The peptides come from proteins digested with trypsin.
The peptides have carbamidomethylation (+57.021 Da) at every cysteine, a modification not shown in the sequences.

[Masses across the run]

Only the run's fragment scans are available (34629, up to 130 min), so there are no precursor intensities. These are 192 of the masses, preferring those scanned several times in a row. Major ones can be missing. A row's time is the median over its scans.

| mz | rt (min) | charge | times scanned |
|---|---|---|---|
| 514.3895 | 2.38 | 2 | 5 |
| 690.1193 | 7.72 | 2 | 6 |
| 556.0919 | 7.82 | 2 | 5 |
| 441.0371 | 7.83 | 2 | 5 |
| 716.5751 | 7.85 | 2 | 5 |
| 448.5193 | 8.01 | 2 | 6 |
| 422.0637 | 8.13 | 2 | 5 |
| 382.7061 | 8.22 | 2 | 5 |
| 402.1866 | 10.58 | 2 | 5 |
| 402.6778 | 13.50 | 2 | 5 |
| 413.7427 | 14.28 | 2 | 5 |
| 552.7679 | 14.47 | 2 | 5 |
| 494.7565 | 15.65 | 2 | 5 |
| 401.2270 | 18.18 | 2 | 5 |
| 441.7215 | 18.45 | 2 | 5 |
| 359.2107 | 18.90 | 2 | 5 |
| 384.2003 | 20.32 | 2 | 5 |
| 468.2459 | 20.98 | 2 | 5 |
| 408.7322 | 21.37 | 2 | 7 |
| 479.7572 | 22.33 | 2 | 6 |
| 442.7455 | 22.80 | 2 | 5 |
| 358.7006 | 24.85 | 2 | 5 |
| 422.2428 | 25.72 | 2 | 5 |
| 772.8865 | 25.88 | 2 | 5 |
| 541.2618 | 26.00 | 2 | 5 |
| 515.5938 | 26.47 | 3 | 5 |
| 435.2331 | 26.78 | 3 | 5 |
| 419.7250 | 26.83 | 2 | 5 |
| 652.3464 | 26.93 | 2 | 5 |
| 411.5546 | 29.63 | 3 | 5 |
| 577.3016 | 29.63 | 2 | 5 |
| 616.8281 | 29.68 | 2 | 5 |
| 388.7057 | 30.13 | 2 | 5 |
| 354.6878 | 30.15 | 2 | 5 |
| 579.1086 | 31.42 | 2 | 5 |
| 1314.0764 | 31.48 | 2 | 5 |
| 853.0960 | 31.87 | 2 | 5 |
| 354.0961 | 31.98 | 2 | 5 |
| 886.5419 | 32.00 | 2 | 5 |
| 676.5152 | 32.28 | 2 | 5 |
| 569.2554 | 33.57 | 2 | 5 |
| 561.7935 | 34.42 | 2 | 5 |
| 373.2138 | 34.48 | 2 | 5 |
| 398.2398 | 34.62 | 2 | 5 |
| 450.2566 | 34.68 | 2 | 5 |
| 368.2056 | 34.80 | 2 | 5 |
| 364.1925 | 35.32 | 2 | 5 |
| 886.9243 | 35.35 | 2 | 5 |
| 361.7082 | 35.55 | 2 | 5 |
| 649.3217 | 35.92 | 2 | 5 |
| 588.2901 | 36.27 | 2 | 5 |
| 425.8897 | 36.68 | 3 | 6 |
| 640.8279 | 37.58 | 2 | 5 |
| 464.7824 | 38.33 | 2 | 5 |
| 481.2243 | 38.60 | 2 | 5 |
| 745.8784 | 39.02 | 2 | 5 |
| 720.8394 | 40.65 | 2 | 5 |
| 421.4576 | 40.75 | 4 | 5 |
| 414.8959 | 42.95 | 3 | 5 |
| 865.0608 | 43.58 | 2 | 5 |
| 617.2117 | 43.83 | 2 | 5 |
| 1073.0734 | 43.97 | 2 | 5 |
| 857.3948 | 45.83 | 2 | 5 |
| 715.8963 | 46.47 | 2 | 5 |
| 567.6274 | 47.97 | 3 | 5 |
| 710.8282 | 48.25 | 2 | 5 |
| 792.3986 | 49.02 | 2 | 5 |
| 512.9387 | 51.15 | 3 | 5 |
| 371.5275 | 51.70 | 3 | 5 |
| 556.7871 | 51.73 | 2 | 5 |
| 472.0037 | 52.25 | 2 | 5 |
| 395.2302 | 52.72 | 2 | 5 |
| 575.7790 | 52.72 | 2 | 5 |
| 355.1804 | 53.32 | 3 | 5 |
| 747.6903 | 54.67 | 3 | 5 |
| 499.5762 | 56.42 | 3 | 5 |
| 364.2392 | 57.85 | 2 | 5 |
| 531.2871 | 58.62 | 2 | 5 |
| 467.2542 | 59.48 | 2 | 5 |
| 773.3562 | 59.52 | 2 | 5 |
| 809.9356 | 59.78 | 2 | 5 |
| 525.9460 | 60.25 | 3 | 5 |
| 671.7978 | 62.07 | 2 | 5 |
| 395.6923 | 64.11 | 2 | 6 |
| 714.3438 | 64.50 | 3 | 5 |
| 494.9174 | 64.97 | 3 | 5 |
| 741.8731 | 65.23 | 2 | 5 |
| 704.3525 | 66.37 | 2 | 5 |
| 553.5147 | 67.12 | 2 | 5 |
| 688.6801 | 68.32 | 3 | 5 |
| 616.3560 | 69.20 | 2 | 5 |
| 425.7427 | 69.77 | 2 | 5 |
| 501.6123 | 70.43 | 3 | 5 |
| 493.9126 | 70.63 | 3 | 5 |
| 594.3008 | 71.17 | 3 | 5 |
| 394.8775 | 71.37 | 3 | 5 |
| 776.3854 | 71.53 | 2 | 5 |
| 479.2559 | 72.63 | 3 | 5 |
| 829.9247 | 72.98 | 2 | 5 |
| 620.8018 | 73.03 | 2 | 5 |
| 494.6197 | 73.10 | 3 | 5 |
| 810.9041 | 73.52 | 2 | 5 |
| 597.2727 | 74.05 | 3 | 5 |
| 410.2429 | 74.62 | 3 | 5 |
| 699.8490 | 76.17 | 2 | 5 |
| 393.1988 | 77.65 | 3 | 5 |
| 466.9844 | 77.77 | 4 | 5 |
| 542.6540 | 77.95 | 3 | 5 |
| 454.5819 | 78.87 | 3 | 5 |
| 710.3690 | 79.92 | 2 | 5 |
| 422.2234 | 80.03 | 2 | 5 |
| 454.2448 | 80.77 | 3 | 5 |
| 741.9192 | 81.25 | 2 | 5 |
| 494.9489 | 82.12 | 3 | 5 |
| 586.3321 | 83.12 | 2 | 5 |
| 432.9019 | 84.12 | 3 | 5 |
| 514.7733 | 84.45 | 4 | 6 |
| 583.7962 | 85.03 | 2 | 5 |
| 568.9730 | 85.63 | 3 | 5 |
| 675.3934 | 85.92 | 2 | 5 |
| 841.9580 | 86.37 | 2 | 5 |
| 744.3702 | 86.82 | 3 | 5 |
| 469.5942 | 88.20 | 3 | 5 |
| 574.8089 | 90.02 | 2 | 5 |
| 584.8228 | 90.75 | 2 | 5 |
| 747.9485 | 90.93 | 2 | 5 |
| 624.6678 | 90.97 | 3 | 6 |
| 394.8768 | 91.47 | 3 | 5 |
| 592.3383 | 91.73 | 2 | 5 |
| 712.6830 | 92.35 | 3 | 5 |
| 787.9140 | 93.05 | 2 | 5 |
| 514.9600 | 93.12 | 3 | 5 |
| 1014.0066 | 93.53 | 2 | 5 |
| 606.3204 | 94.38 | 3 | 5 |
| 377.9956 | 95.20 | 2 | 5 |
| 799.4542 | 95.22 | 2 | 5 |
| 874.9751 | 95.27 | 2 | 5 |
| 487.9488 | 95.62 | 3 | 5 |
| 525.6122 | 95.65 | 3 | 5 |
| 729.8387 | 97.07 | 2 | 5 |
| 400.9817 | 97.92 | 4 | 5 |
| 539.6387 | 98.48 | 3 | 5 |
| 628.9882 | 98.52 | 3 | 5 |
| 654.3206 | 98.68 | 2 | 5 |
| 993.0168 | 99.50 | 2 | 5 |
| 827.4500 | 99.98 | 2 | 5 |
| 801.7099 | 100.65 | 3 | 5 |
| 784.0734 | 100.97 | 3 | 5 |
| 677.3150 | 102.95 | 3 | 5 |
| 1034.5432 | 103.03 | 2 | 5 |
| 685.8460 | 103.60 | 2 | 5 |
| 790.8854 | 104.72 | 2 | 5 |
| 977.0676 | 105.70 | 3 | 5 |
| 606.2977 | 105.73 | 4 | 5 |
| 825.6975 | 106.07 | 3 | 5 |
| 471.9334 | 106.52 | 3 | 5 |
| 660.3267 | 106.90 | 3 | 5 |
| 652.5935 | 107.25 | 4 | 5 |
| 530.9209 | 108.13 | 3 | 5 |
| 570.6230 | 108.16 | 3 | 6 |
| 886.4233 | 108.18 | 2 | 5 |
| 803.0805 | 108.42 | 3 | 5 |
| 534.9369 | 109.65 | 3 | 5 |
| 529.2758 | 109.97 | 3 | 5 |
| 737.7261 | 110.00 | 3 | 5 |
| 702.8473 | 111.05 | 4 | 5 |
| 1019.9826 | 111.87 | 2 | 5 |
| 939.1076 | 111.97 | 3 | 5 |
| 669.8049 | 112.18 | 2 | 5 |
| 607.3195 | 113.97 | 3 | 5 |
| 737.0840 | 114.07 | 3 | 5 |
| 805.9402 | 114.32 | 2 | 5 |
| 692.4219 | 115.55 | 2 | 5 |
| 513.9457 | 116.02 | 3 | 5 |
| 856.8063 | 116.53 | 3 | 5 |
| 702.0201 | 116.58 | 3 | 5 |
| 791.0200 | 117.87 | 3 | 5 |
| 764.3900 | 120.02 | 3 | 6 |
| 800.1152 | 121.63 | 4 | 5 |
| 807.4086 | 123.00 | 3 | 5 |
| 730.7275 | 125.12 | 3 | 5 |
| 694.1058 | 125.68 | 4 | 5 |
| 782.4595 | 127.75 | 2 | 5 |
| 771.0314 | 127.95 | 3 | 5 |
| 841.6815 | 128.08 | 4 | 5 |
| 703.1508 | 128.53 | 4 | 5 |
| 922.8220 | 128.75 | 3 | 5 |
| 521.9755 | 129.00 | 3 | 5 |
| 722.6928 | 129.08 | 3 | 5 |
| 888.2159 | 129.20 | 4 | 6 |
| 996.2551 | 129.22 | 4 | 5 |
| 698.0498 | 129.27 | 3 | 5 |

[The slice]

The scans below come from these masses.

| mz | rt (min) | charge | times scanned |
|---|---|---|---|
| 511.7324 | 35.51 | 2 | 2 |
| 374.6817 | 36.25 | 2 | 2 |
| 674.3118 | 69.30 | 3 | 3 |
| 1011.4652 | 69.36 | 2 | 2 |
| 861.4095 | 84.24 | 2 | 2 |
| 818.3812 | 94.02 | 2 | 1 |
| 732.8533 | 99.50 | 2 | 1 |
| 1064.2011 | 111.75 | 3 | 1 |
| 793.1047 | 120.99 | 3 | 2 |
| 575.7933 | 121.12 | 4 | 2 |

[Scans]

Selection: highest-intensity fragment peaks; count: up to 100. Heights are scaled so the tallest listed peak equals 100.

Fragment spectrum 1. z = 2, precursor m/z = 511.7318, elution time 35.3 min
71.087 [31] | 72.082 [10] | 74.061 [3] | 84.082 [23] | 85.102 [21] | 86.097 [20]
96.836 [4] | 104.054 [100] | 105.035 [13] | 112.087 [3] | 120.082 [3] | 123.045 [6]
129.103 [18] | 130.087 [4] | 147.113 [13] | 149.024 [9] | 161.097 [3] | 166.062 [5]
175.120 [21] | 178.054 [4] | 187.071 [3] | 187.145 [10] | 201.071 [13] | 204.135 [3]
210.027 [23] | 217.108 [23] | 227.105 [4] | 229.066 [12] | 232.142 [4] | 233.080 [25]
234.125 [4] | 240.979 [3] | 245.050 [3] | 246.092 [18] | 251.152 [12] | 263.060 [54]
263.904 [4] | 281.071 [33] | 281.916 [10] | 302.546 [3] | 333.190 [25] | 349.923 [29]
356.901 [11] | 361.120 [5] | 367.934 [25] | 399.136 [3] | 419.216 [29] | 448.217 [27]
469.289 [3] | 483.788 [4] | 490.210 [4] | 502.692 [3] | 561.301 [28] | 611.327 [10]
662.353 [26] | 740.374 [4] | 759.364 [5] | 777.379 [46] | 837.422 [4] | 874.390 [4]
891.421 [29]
Fragment ions:
74.06  imm(T)
86.10  imm(L/I)
104.05  imm(M)
112.09  imm(R-NH3)
175.12  y1
229.07  b2-NH3
246.09  b2
333.19  y3
361.12  b3
448.22  y4
561.30  y5
662.35  y6
759.36  y7-H2O
777.38  y7
874.39  y8-NH3
891.42  y8
Plausible peptides:
#1 MNDTIDSAR, probability 99%

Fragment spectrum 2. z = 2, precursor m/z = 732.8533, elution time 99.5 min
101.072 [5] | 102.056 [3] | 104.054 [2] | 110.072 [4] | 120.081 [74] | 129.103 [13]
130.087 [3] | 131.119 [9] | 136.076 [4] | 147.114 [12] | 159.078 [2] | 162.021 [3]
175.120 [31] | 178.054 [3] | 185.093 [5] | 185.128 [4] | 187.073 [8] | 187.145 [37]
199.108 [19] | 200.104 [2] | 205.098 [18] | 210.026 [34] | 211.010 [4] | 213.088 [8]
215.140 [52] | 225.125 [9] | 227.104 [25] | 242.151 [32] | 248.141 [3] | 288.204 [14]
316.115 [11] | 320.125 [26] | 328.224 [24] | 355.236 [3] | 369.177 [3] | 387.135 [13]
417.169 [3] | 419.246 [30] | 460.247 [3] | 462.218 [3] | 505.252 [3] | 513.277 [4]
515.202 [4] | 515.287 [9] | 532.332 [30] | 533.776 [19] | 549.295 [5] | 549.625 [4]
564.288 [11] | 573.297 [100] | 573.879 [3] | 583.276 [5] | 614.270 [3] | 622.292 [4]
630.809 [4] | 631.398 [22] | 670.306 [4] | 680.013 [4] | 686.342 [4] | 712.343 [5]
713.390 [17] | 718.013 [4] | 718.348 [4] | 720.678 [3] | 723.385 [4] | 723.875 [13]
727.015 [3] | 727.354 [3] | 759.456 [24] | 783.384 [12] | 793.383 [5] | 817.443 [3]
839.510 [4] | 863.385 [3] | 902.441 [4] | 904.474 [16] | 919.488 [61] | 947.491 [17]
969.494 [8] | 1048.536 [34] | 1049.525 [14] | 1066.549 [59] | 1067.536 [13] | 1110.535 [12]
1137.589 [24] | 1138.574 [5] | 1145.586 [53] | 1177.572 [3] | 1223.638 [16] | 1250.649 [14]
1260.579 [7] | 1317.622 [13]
Fragment ions:
101.07  imm(Q)
102.06  imm(E)
104.05  imm(M)
120.08  imm(F)
175.12  y1
185.09  internal DP-CO
199.11  internal PE-CO
205.10  b2
213.09  internal DP
227.10  internal PE
288.20  y2
320.13  b3
387.14  internal PEC
419.25  y3
460.25  y7++
532.33  y4
564.29  y9-H2O++
573.30  y9++
622.29  y10-NH3++
630.81  y10++
631.40  y5
759.46  y6
919.49  y7
1048.54  y8
1145.59  y9
Plausible peptides:
#1 FGDPECQVLMLR, probability 99%
Looks chimeric with: TLIAPSVLSSDFSK, charge 2, m/z 732.90; its peaks: y1 147.11, b2 215.14, b3 328.22, y5 583.28, y6 670.31, y9 969.49, y10 1066.55, y11 1137.59

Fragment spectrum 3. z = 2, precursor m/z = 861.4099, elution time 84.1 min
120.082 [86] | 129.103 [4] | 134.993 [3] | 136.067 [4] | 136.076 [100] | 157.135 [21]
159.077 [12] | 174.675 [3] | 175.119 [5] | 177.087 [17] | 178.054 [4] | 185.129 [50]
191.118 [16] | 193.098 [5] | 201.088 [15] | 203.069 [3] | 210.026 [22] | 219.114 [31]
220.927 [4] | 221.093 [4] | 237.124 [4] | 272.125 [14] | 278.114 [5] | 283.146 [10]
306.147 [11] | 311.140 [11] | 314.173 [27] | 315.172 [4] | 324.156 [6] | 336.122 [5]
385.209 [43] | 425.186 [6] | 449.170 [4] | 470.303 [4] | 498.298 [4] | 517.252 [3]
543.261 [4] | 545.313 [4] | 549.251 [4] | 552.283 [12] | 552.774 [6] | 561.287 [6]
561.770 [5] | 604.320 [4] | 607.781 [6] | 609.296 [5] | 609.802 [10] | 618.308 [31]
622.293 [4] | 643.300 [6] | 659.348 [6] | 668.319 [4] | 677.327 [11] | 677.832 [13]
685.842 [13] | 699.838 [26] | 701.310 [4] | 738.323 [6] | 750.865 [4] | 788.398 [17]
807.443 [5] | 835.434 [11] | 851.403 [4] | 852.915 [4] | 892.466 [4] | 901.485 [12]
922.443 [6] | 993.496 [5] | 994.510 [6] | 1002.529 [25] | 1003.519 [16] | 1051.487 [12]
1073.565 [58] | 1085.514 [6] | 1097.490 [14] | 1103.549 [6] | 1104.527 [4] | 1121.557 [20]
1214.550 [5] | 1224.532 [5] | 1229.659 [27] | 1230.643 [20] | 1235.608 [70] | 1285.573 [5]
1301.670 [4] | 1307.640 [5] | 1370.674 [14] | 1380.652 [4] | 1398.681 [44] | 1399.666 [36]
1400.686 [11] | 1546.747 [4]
Fragment ions:
120.08  imm(F)
136.08  imm(Y)
157.14  a2
159.08  y2-H2O
177.09  y2
185.13  b2
191.12  internal FA-CO
201.09  internal AE
219.11  internal FA
272.13  internal AEA
278.11  internal NY
283.15  internal YF-CO
306.15  y3-H2O
311.14  internal YF
314.17  b3
324.16  y3
385.21  b4
425.19  internal NYF
498.30  b5
552.28  b11-H2O++
552.77  b11-NH3++
561.29  b11++
609.30  b12-H2O++
609.80  b12-NH3++
618.31  b12++
699.84  b13++
807.44  a8
835.43  b8
892.47  b9
993.50  b10
1103.55  b11-H2O
1104.53  b11-NH3
1121.56  b11
1224.53  y11
1235.61  b12
1370.67  a13
1380.65  b13-H2O
1398.68  b13
Plausible peptides:
#1 LAEAIEAHGTQNYFAS, probability 99%
Looks chimeric with: GYDSAGVATIENGELAR, charge 2, m/z 861.92; its peaks: y1 175.12, b2 221.09, b3 336.12, y6 659.35, y7 788.40, y9 1002.53, y10 1073.57, y12 1229.66

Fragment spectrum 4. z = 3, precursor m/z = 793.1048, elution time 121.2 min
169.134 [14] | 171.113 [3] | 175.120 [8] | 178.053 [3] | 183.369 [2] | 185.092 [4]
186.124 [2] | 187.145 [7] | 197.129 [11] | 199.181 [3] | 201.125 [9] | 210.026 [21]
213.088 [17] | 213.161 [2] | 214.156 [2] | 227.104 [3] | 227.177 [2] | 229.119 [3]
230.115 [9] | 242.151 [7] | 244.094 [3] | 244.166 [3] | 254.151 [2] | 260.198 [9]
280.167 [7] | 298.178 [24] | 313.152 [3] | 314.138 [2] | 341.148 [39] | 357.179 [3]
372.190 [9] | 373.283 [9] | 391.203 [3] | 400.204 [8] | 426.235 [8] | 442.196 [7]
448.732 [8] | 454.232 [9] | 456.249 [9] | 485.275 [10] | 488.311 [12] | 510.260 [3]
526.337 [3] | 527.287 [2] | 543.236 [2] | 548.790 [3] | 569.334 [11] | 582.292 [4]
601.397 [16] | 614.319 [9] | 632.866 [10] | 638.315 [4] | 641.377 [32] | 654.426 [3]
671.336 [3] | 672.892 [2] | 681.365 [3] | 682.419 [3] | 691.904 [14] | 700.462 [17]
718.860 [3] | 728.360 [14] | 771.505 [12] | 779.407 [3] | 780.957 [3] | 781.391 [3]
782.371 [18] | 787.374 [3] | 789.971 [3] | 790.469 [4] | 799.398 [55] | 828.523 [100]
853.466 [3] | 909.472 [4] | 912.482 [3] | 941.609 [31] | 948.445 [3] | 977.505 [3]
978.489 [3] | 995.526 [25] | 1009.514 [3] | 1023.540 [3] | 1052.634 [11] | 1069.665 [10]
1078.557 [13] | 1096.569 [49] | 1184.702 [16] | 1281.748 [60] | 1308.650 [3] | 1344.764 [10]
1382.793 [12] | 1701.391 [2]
Fragment ions:
169.13  internal PV-CO
171.11  internal LG
185.09  internal PD-CO
186.12  internal GK
187.15  y3++
197.13  internal PV
199.18  internal LI-CO
201.13  internal VT
213.09  internal PD
213.16  internal VI
214.16  internal QL-CO
227.18  internal LI
229.12  internal DI
242.15  internal QL
244.09  internal EN
260.20  y2
280.17  internal PVT-H2O
298.18  internal PVT
314.14  internal TPD
341.15  internal PDQ
357.18  internal IEN
372.19  b4
373.28  y3
391.20  b8-H2O++
400.20  b8++
442.20  internal TPDQ
448.73  b9++
454.23  internal PDQL
485.28  b5
488.31  y4
510.26  internal PVTPD
526.34  y10-H2O++
548.79  b11++
582.29  internal PDQLGA
601.40  y5
614.32  b6
632.87  y12-NH3++
638.32  internal PVTPDQ
641.38  y12++
691.90  y13++
700.46  y6
718.86  b14++
728.36  b7
771.51  y7
780.96  y15-H2O++
781.39  b8-H2O
782.37  b8-NH3
789.97  y15++
790.47  y15++ isotope
799.40  b8
828.52  y8
941.61  y9
977.51  b10-H2O
978.49  b10-NH3
995.53  b10
1052.63  y10-NH3
1069.67  y10
1078.56  b11-H2O
1096.57  b11
1184.70  y11
1281.75  y12
1308.65  b13
1382.79  y13
Plausible peptides:
#1 AGKDIENAPVTPDQLGAVIDLIK, probability 99%

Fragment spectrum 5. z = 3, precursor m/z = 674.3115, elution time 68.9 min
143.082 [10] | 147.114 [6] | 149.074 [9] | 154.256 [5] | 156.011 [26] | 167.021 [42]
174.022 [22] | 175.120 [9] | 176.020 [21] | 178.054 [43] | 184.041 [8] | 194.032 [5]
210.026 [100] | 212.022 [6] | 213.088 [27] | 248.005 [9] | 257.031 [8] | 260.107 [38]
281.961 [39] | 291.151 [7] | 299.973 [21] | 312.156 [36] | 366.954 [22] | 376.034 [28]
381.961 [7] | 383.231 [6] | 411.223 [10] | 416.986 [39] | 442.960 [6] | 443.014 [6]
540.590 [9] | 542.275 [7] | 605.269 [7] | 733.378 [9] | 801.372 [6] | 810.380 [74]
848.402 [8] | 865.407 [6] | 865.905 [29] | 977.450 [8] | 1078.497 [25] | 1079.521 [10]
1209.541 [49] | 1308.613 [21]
Fragment ions:
143.08  b2
147.11  y1
312.16  internal PDV
411.22  internal PDVV
605.27  y10++
733.38  y6
801.37  y14-H2O++
810.38  y14++
848.40  y7
865.41  y15-H2O++
865.91  y15-NH3++
977.45  y8
1078.50  y9
1209.54  y10
1308.61  y11
Plausible peptides:
#1 AAMQPDVVMTEDEKEAEK, probability 99%

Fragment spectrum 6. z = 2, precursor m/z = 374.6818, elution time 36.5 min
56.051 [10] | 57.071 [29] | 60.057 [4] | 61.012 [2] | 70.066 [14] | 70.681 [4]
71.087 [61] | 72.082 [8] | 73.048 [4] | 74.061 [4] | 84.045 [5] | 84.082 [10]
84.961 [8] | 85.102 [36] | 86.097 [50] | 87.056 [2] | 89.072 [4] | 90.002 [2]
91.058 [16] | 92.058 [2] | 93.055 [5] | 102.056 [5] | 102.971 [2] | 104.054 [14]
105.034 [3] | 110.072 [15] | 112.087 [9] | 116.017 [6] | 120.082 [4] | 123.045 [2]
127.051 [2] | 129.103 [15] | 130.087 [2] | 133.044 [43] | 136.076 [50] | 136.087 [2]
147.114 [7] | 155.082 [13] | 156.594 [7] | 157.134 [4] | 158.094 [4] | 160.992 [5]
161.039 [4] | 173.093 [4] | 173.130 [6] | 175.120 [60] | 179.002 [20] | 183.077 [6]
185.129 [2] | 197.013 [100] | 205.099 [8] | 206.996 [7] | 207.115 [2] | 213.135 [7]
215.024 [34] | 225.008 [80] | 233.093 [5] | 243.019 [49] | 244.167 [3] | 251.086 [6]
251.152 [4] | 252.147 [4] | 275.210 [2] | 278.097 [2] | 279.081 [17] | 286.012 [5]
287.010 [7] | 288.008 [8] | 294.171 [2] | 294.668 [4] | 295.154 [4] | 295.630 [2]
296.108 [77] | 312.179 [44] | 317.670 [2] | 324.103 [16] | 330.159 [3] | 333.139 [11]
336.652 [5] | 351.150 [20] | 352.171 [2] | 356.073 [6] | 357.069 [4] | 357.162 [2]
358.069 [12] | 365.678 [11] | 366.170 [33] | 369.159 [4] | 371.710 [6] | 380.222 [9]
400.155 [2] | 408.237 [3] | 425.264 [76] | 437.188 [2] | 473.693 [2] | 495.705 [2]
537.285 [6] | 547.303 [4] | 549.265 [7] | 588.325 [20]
Fragment ions: none
Plausible peptides: not identified

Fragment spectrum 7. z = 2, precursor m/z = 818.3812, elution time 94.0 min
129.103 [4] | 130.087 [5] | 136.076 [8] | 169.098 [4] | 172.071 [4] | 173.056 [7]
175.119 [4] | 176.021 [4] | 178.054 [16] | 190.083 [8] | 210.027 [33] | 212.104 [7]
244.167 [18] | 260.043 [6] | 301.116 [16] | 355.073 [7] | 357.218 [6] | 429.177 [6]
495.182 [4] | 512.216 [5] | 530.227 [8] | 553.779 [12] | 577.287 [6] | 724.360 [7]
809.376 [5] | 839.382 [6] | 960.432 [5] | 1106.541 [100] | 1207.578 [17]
Fragment ions:
129.10  y1-H2O
130.09  y1-NH3
173.06  b2
301.12  b3
429.18  b4
512.22  b5-H2O
530.23  b5
553.78  y10++
577.29  y5
724.36  y6
809.38  precursor-H2O++
839.38  y7
1106.54  y10
1207.58  y11
Plausible peptides:
#1 DGQQTPGIDFSVEDK, probability 99%

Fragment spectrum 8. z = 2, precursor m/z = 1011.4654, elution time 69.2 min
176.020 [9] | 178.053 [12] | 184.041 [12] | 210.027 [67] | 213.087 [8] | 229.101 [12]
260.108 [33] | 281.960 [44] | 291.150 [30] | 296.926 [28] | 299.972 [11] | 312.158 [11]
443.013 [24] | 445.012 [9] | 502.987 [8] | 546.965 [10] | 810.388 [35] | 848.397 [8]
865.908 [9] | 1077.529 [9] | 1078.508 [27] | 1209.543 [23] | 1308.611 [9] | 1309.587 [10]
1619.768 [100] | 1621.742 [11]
Fragment ions:
312.16  internal PDV
810.39  y14++
848.40  y7
865.91  y15-NH3++
1078.51  y9
1209.54  y10
1308.61  y11
1619.77  y14
Plausible peptides:
#1 AAMQPDVVMTEDEKEAEK isolated at M+1, probability 90%

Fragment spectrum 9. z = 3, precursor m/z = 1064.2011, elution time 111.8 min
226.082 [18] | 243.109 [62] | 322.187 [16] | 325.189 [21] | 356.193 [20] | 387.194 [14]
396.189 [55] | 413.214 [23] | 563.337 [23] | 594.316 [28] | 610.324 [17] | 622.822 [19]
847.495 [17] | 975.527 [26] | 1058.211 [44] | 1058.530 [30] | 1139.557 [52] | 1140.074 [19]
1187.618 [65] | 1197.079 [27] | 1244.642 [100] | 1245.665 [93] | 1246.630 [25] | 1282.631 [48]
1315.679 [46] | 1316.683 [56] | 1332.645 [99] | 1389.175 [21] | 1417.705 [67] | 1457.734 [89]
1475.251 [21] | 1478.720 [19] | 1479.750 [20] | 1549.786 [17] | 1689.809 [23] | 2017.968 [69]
Fragment ions:
226.08  b2-NH3
243.11  b2
322.19  y2
356.19  b3
396.19  b4-NH3
413.21  b4
563.34  y4
594.32  y10++
610.32  b6-NH3
622.82  y11++
975.53  y8
1139.56  y20++
1187.62  y10
1197.08  y21++
1244.64  y11
1315.68  y12
1316.68  y12 isotope
1332.65  y24++
1389.18  y25++
1417.71  y26++
1478.72  y13
1549.79  y14
Plausible peptides:
#1 QNLGITAVDMKPQ(deam)QDAYAGPDQNAVQIFR isolated at M+1, probability 45%
#2 QNLGITAVDMKPQQ(deam)DAYAGPDQNAVQIFR isolated at M+1, probability 35%
#3 QNLGITAVDMKPQQDAYAGPDQNAVQIFR isolated at M+2, probability 10%
Either deamidation, or the instrument picked a heavier isotope.

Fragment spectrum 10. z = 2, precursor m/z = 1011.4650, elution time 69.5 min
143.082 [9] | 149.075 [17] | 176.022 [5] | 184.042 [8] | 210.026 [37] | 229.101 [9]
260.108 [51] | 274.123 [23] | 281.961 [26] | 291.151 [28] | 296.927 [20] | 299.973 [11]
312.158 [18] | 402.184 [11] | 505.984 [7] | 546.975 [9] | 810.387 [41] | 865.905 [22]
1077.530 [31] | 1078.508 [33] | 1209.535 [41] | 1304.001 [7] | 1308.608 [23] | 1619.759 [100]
Fragment ions:
143.08  b2
260.11  internal MQ
274.12  b3
312.16  internal PDV
402.18  b4
810.39  y14++
865.91  y15-NH3++
1078.51  y9
1209.54  y10
1308.61  y11
1619.76  y14
Plausible peptides:
#1 AAMQPDVVMTEDEKEAEK isolated at M+1, probability 90%

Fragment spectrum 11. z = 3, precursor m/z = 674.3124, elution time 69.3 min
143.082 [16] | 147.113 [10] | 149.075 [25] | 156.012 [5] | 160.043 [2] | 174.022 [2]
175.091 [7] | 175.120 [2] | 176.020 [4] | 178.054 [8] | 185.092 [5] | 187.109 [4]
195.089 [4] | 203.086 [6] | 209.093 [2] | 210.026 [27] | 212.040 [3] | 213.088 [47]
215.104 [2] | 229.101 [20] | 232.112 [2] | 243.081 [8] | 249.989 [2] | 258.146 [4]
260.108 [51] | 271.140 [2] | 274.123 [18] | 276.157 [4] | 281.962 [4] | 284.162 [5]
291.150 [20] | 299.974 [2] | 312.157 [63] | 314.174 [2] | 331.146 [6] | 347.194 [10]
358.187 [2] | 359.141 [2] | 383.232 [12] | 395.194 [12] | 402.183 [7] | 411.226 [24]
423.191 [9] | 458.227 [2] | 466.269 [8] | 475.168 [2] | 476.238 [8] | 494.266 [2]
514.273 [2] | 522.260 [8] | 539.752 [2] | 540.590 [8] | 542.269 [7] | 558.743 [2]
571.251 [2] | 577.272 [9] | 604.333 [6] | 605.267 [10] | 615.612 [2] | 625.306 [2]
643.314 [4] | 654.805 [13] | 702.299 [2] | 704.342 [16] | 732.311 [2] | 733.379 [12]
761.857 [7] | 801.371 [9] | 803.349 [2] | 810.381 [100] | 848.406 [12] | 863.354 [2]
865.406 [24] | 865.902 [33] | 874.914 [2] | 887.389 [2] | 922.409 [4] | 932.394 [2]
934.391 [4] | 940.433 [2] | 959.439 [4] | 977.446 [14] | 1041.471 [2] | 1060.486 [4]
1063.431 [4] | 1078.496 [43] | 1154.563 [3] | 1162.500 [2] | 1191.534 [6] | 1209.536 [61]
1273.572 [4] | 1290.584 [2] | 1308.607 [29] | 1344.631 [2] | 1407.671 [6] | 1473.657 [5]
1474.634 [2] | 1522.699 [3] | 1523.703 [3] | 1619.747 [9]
Same precursor as scan 5 and at about the same time. The peaks in common include that scan's y6, y7, y8, y9, y10, y10++, y11 and y14++.
Fragment ions:
143.08  b2
147.11  y1
175.09  internal AM-CO
185.09  internal PD-CO
187.11  internal DV-CO
203.09  internal AM
213.09  internal PD
215.10  internal DV
232.11  internal MQ-CO
258.15  y2-H2O
260.11  internal MQ
274.12  b3
276.16  y2
312.16  internal PDV
314.17  internal DVV
331.15  internal AMQ
347.19  y3
358.19  y6-H2O++
402.18  b4
411.23  internal PDVV
458.23  y4-H2O
475.17  internal TEDE
476.24  y4
539.75  y9++
542.27  internal PDVVM
604.33  y5
605.27  y10++
643.31  internal PDVVMT
654.81  y11++
704.34  y12++
733.38  y6
761.86  y13++
801.37  y14-H2O++
810.38  y14++
848.41  y7
865.41  y15-H2O++
865.90  y15-NH3++
959.44  y8-H2O
977.45  y8
1060.49  y9-H2O
1078.50  y9
1191.53  y10-H2O
1209.54  y10
1290.58  y11-H2O
1308.61  y11
1407.67  y12
1522.70  y13
1523.70  y13 isotope
1619.75  y14
Plausible peptides:
#1 AAMQPDVVMTEDEKEAEK, probability 99%

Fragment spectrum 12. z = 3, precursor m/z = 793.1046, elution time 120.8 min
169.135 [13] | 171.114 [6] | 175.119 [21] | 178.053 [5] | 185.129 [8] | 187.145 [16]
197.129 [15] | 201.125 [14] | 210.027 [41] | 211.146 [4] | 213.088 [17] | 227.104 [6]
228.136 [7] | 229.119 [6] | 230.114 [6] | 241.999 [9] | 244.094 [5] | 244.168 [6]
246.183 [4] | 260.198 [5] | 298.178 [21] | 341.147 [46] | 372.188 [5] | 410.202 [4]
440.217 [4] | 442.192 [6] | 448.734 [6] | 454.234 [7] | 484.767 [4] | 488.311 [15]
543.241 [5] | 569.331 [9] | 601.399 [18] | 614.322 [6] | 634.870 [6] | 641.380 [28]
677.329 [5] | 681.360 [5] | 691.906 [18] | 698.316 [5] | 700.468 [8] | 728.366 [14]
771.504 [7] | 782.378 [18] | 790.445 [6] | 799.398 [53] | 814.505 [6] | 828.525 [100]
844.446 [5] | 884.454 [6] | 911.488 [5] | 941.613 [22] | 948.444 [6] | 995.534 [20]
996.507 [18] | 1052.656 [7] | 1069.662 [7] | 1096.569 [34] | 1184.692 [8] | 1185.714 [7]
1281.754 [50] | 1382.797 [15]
Same precursor as scan 4 and at about the same time. The peaks in common include scan 4's y8, y9, y10, y11, y12, y12++, y13 and y13++.
Fragment ions:
169.14  internal PV-CO
171.11  internal LG
187.15  y3++
197.13  internal PV
201.13  internal VT
213.09  internal PD
228.14  internal GAV
229.12  internal DI
244.09  internal EN
260.20  y2
298.18  internal PVT
341.15  internal PDQ
372.19  b4
440.22  b9-NH3++
448.73  b9++
454.23  internal PDQL
488.31  y4
601.40  y5
614.32  b6
641.38  y12++
691.91  y13++
700.47  y6
728.37  b7
771.50  y7
782.38  b8-NH3
799.40  b8
828.53  y8
941.61  y9
995.53  b10
1052.66  y10-NH3
1069.66  y10
1096.57  b11
1184.69  y11
1281.75  y12
1382.80  y13
Plausible peptides:
#1 AGKDIENAPVTPDQLGAVIDLIK, probability 99%

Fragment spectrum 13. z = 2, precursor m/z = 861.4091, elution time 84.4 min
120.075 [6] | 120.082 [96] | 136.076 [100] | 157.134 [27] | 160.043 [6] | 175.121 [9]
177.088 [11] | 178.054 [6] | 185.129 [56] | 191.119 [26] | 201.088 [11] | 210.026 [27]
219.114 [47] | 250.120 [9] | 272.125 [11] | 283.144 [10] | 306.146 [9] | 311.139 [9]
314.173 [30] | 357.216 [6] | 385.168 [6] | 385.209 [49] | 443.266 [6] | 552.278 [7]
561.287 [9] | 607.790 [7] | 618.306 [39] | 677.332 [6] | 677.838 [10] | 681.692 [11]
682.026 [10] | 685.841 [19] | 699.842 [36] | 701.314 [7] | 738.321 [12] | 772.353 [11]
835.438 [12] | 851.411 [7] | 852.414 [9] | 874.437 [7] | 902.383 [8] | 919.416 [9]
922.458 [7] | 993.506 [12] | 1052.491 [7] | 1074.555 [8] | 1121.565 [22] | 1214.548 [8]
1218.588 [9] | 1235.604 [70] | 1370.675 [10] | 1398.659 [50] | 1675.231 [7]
The same precursor as scan 3 and at about the same time. Shared peaks include that scan's b10, b11, b11++, b12, b12++, b13, b13++ and y2.
Fragment ions:
120.08  imm(F)
136.08  imm(Y)
157.13  a2
177.09  y2
185.13  b2
191.12  internal FA-CO
201.09  internal AE
219.11  internal FA
272.13  internal AEA
283.14  internal YF-CO
306.15  y3-H2O
311.14  internal YF
314.17  b3
357.22  a4
385.21  b4
552.28  b11-H2O++
561.29  b11++
618.31  b12++
699.84  b13++
835.44  b8
852.41  precursor-H2O++
874.44  b9-H2O
993.51  b10
1121.57  b11
1218.59  b12-NH3
1235.60  b12
1370.68  a13
1398.66  b13
Plausible peptides:
#1 LAEAIEAHGTQNYFAS, probability 99%

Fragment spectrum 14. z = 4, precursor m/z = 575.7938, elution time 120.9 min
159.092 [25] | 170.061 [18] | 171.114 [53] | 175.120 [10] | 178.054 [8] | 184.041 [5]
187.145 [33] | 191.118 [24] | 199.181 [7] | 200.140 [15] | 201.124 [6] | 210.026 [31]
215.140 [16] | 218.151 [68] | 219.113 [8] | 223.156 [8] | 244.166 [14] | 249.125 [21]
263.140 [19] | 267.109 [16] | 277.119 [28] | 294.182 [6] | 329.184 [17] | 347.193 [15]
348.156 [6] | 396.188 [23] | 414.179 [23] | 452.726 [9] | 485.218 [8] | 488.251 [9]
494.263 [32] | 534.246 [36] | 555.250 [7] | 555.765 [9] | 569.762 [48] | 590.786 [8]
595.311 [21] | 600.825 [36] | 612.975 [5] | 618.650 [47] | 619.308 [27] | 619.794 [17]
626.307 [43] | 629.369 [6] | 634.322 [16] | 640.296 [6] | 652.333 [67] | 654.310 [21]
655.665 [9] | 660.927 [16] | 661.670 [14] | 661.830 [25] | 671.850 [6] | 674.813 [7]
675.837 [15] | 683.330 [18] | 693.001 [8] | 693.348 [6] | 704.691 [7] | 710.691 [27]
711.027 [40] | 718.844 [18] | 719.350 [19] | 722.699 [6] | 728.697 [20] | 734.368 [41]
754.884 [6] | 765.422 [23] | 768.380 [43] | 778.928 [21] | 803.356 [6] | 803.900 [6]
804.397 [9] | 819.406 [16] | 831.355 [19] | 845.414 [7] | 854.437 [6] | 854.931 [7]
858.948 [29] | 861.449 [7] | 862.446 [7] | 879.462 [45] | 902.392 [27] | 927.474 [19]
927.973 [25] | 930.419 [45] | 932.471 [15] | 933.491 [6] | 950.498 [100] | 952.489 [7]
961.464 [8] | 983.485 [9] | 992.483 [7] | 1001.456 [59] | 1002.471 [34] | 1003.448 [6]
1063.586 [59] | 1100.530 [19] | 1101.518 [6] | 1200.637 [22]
Fragment ions:
171.11  b2
191.12  internal AF-CO
200.14  y2-H2O
201.12  y2-NH3
218.15  y2
219.11  internal AF
249.13  internal TF
267.11  internal EH
277.12  internal FE
329.18  y3-H2O
347.19  y3
348.16  internal AFE
414.18  internal FEH
485.22  internal AFEH
494.26  y4
595.31  y5
600.83  y11++
618.65  y17+++
634.32  y6-H2O
652.33  y6
661.67  y18+++
675.84  b12++
710.69  y19+++
711.03  y19+++ isotope
734.37  y20+++
765.42  y7
768.38  b14++
778.93  y15++
803.36  a7
831.36  b7
858.95  y16++
861.45  y8-H2O
862.45  y8-H2O isotope
879.46  y8
927.47  y17++
927.97  y17++ isotope
950.50  y9
983.49  y18-NH3++
1001.46  b9
1063.59  y10
1100.53  b10
1200.64  y11
Plausible peptides:
#1 VAFEHCSGIVHLANLGTFEAK, probability 99%

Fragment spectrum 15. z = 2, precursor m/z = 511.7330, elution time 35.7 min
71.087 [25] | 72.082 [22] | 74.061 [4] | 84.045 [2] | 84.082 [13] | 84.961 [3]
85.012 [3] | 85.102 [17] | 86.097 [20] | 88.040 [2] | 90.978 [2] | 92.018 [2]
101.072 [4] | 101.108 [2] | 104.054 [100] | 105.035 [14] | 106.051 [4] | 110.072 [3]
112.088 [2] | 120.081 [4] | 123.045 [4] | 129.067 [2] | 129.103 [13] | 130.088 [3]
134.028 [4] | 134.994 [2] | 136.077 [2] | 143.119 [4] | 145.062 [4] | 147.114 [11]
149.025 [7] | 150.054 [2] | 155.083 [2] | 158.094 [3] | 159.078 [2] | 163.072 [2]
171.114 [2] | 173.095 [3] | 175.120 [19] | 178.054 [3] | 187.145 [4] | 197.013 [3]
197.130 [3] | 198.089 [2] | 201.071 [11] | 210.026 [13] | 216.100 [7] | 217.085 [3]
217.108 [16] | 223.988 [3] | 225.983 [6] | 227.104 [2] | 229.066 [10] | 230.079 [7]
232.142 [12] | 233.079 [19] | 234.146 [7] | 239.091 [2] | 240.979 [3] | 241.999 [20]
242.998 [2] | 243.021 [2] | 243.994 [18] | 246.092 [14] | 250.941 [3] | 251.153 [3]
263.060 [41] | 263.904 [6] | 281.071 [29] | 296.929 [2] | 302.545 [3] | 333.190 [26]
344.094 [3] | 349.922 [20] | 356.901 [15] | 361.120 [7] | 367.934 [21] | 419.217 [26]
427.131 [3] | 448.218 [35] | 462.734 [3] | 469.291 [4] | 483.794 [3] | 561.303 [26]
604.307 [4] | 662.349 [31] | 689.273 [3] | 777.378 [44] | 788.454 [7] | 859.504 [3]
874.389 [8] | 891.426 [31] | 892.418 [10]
Same precursor as scan 1 and at about the same time. The peaks in common include scan 1's b3, y1, y3, y4, y5, y6, y7 and y8.
Fragment ions:
74.06  imm(T)
86.10  imm(L/I)
88.04  imm(D)
104.05  imm(M)
112.09  imm(R-NH3)
158.09  y1-NH3
159.08  internal SA
175.12  y1
216.10  y4-NH3++
217.09  internal DT
229.07  b2-NH3
230.08  internal ND
246.09  b2
333.19  y3
344.09  b3-NH3
361.12  b3
448.22  y4
561.30  y5
662.35  y6
777.38  y7
874.39  y8-NH3
891.43  y8
Plausible peptides:
#1 MNDTIDSAR, probability 99%

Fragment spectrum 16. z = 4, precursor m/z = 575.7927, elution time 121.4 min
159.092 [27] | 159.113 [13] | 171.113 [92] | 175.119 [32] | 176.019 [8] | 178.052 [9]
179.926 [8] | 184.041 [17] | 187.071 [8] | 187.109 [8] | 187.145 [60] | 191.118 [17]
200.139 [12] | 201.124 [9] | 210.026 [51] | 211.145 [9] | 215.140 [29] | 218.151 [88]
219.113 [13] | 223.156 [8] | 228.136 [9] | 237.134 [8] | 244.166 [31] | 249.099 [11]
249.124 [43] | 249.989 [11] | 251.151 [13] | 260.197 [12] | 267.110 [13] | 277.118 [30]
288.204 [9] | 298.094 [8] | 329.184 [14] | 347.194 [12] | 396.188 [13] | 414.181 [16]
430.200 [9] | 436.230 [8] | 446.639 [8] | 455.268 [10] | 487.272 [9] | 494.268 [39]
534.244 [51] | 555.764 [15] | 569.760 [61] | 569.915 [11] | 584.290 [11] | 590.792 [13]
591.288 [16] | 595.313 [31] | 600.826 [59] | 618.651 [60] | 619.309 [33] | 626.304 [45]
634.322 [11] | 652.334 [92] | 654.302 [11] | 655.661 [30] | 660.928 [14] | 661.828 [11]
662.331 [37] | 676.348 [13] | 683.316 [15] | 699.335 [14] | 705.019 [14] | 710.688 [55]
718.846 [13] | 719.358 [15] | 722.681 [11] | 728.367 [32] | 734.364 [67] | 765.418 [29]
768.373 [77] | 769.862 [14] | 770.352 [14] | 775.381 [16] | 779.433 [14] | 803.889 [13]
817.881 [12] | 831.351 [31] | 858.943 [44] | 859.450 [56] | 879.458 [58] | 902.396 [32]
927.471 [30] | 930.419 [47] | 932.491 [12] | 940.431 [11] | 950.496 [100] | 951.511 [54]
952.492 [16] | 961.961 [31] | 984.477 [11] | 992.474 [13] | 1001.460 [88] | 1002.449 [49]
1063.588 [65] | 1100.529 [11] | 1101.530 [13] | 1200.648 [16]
The same precursor as scan 14. Shared peaks include scan 14's y10, y11, y11++, y16++, y17++, y17+++, y19+++ and y20+++.
Fragment ions:
171.11  b2
191.12  internal AF-CO
200.14  y2-H2O
201.12  y2-NH3
218.15  y2
219.11  internal AF
223.16  internal HL-CO
228.14  internal NL
237.13  internal VH
249.10  internal EH-H2O
249.12  internal TF
251.15  internal HL
267.11  internal EH
277.12  internal FE
329.18  y3-H2O
347.19  y3
414.18  internal FEH
436.23  internal HLAN
494.27  y4
584.29  b5
595.31  y5
600.83  y11++
618.65  y17+++
634.32  y6-H2O
652.33  y6
710.69  y19+++
734.36  y20+++
765.42  y7
768.37  b14++
831.35  b7
858.94  y16++
859.45  y16++ isotope
879.46  y8
927.47  y17++
932.49  y9-H2O
950.50  y9
1001.46  b9
1063.59  y10
1100.53  b10
1101.53  b10 isotope
1200.65  y11
Plausible peptides:
#1 VAFEHCSGIVHLANLGTFEAK, probability 99%

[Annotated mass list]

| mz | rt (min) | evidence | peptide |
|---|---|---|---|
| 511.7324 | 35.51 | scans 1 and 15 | MNDTIDSAR |
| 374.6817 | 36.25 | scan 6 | unlabelled |
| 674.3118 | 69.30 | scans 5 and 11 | AAMQPDVVMTEDEKEAEK |
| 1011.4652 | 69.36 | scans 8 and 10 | AAMQPDVVMTEDEKEAEK isolated at M+1 |
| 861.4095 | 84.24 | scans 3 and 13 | LAEAIEAHGTQNYFAS |
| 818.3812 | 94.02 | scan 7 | DGQQTPGIDFSVEDK |
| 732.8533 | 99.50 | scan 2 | FGDPECQVLMLR |
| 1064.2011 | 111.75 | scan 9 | QNLGITAVDMKPQ(deam)QDAYAGPDQNAVQIFR isolated at M+1 (uncertain) |
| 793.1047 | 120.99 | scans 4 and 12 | AGKDIENAPVTPDQLGAVIDLIK |
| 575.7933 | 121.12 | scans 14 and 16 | VAFEHCSGIVHLANLGTFEAK |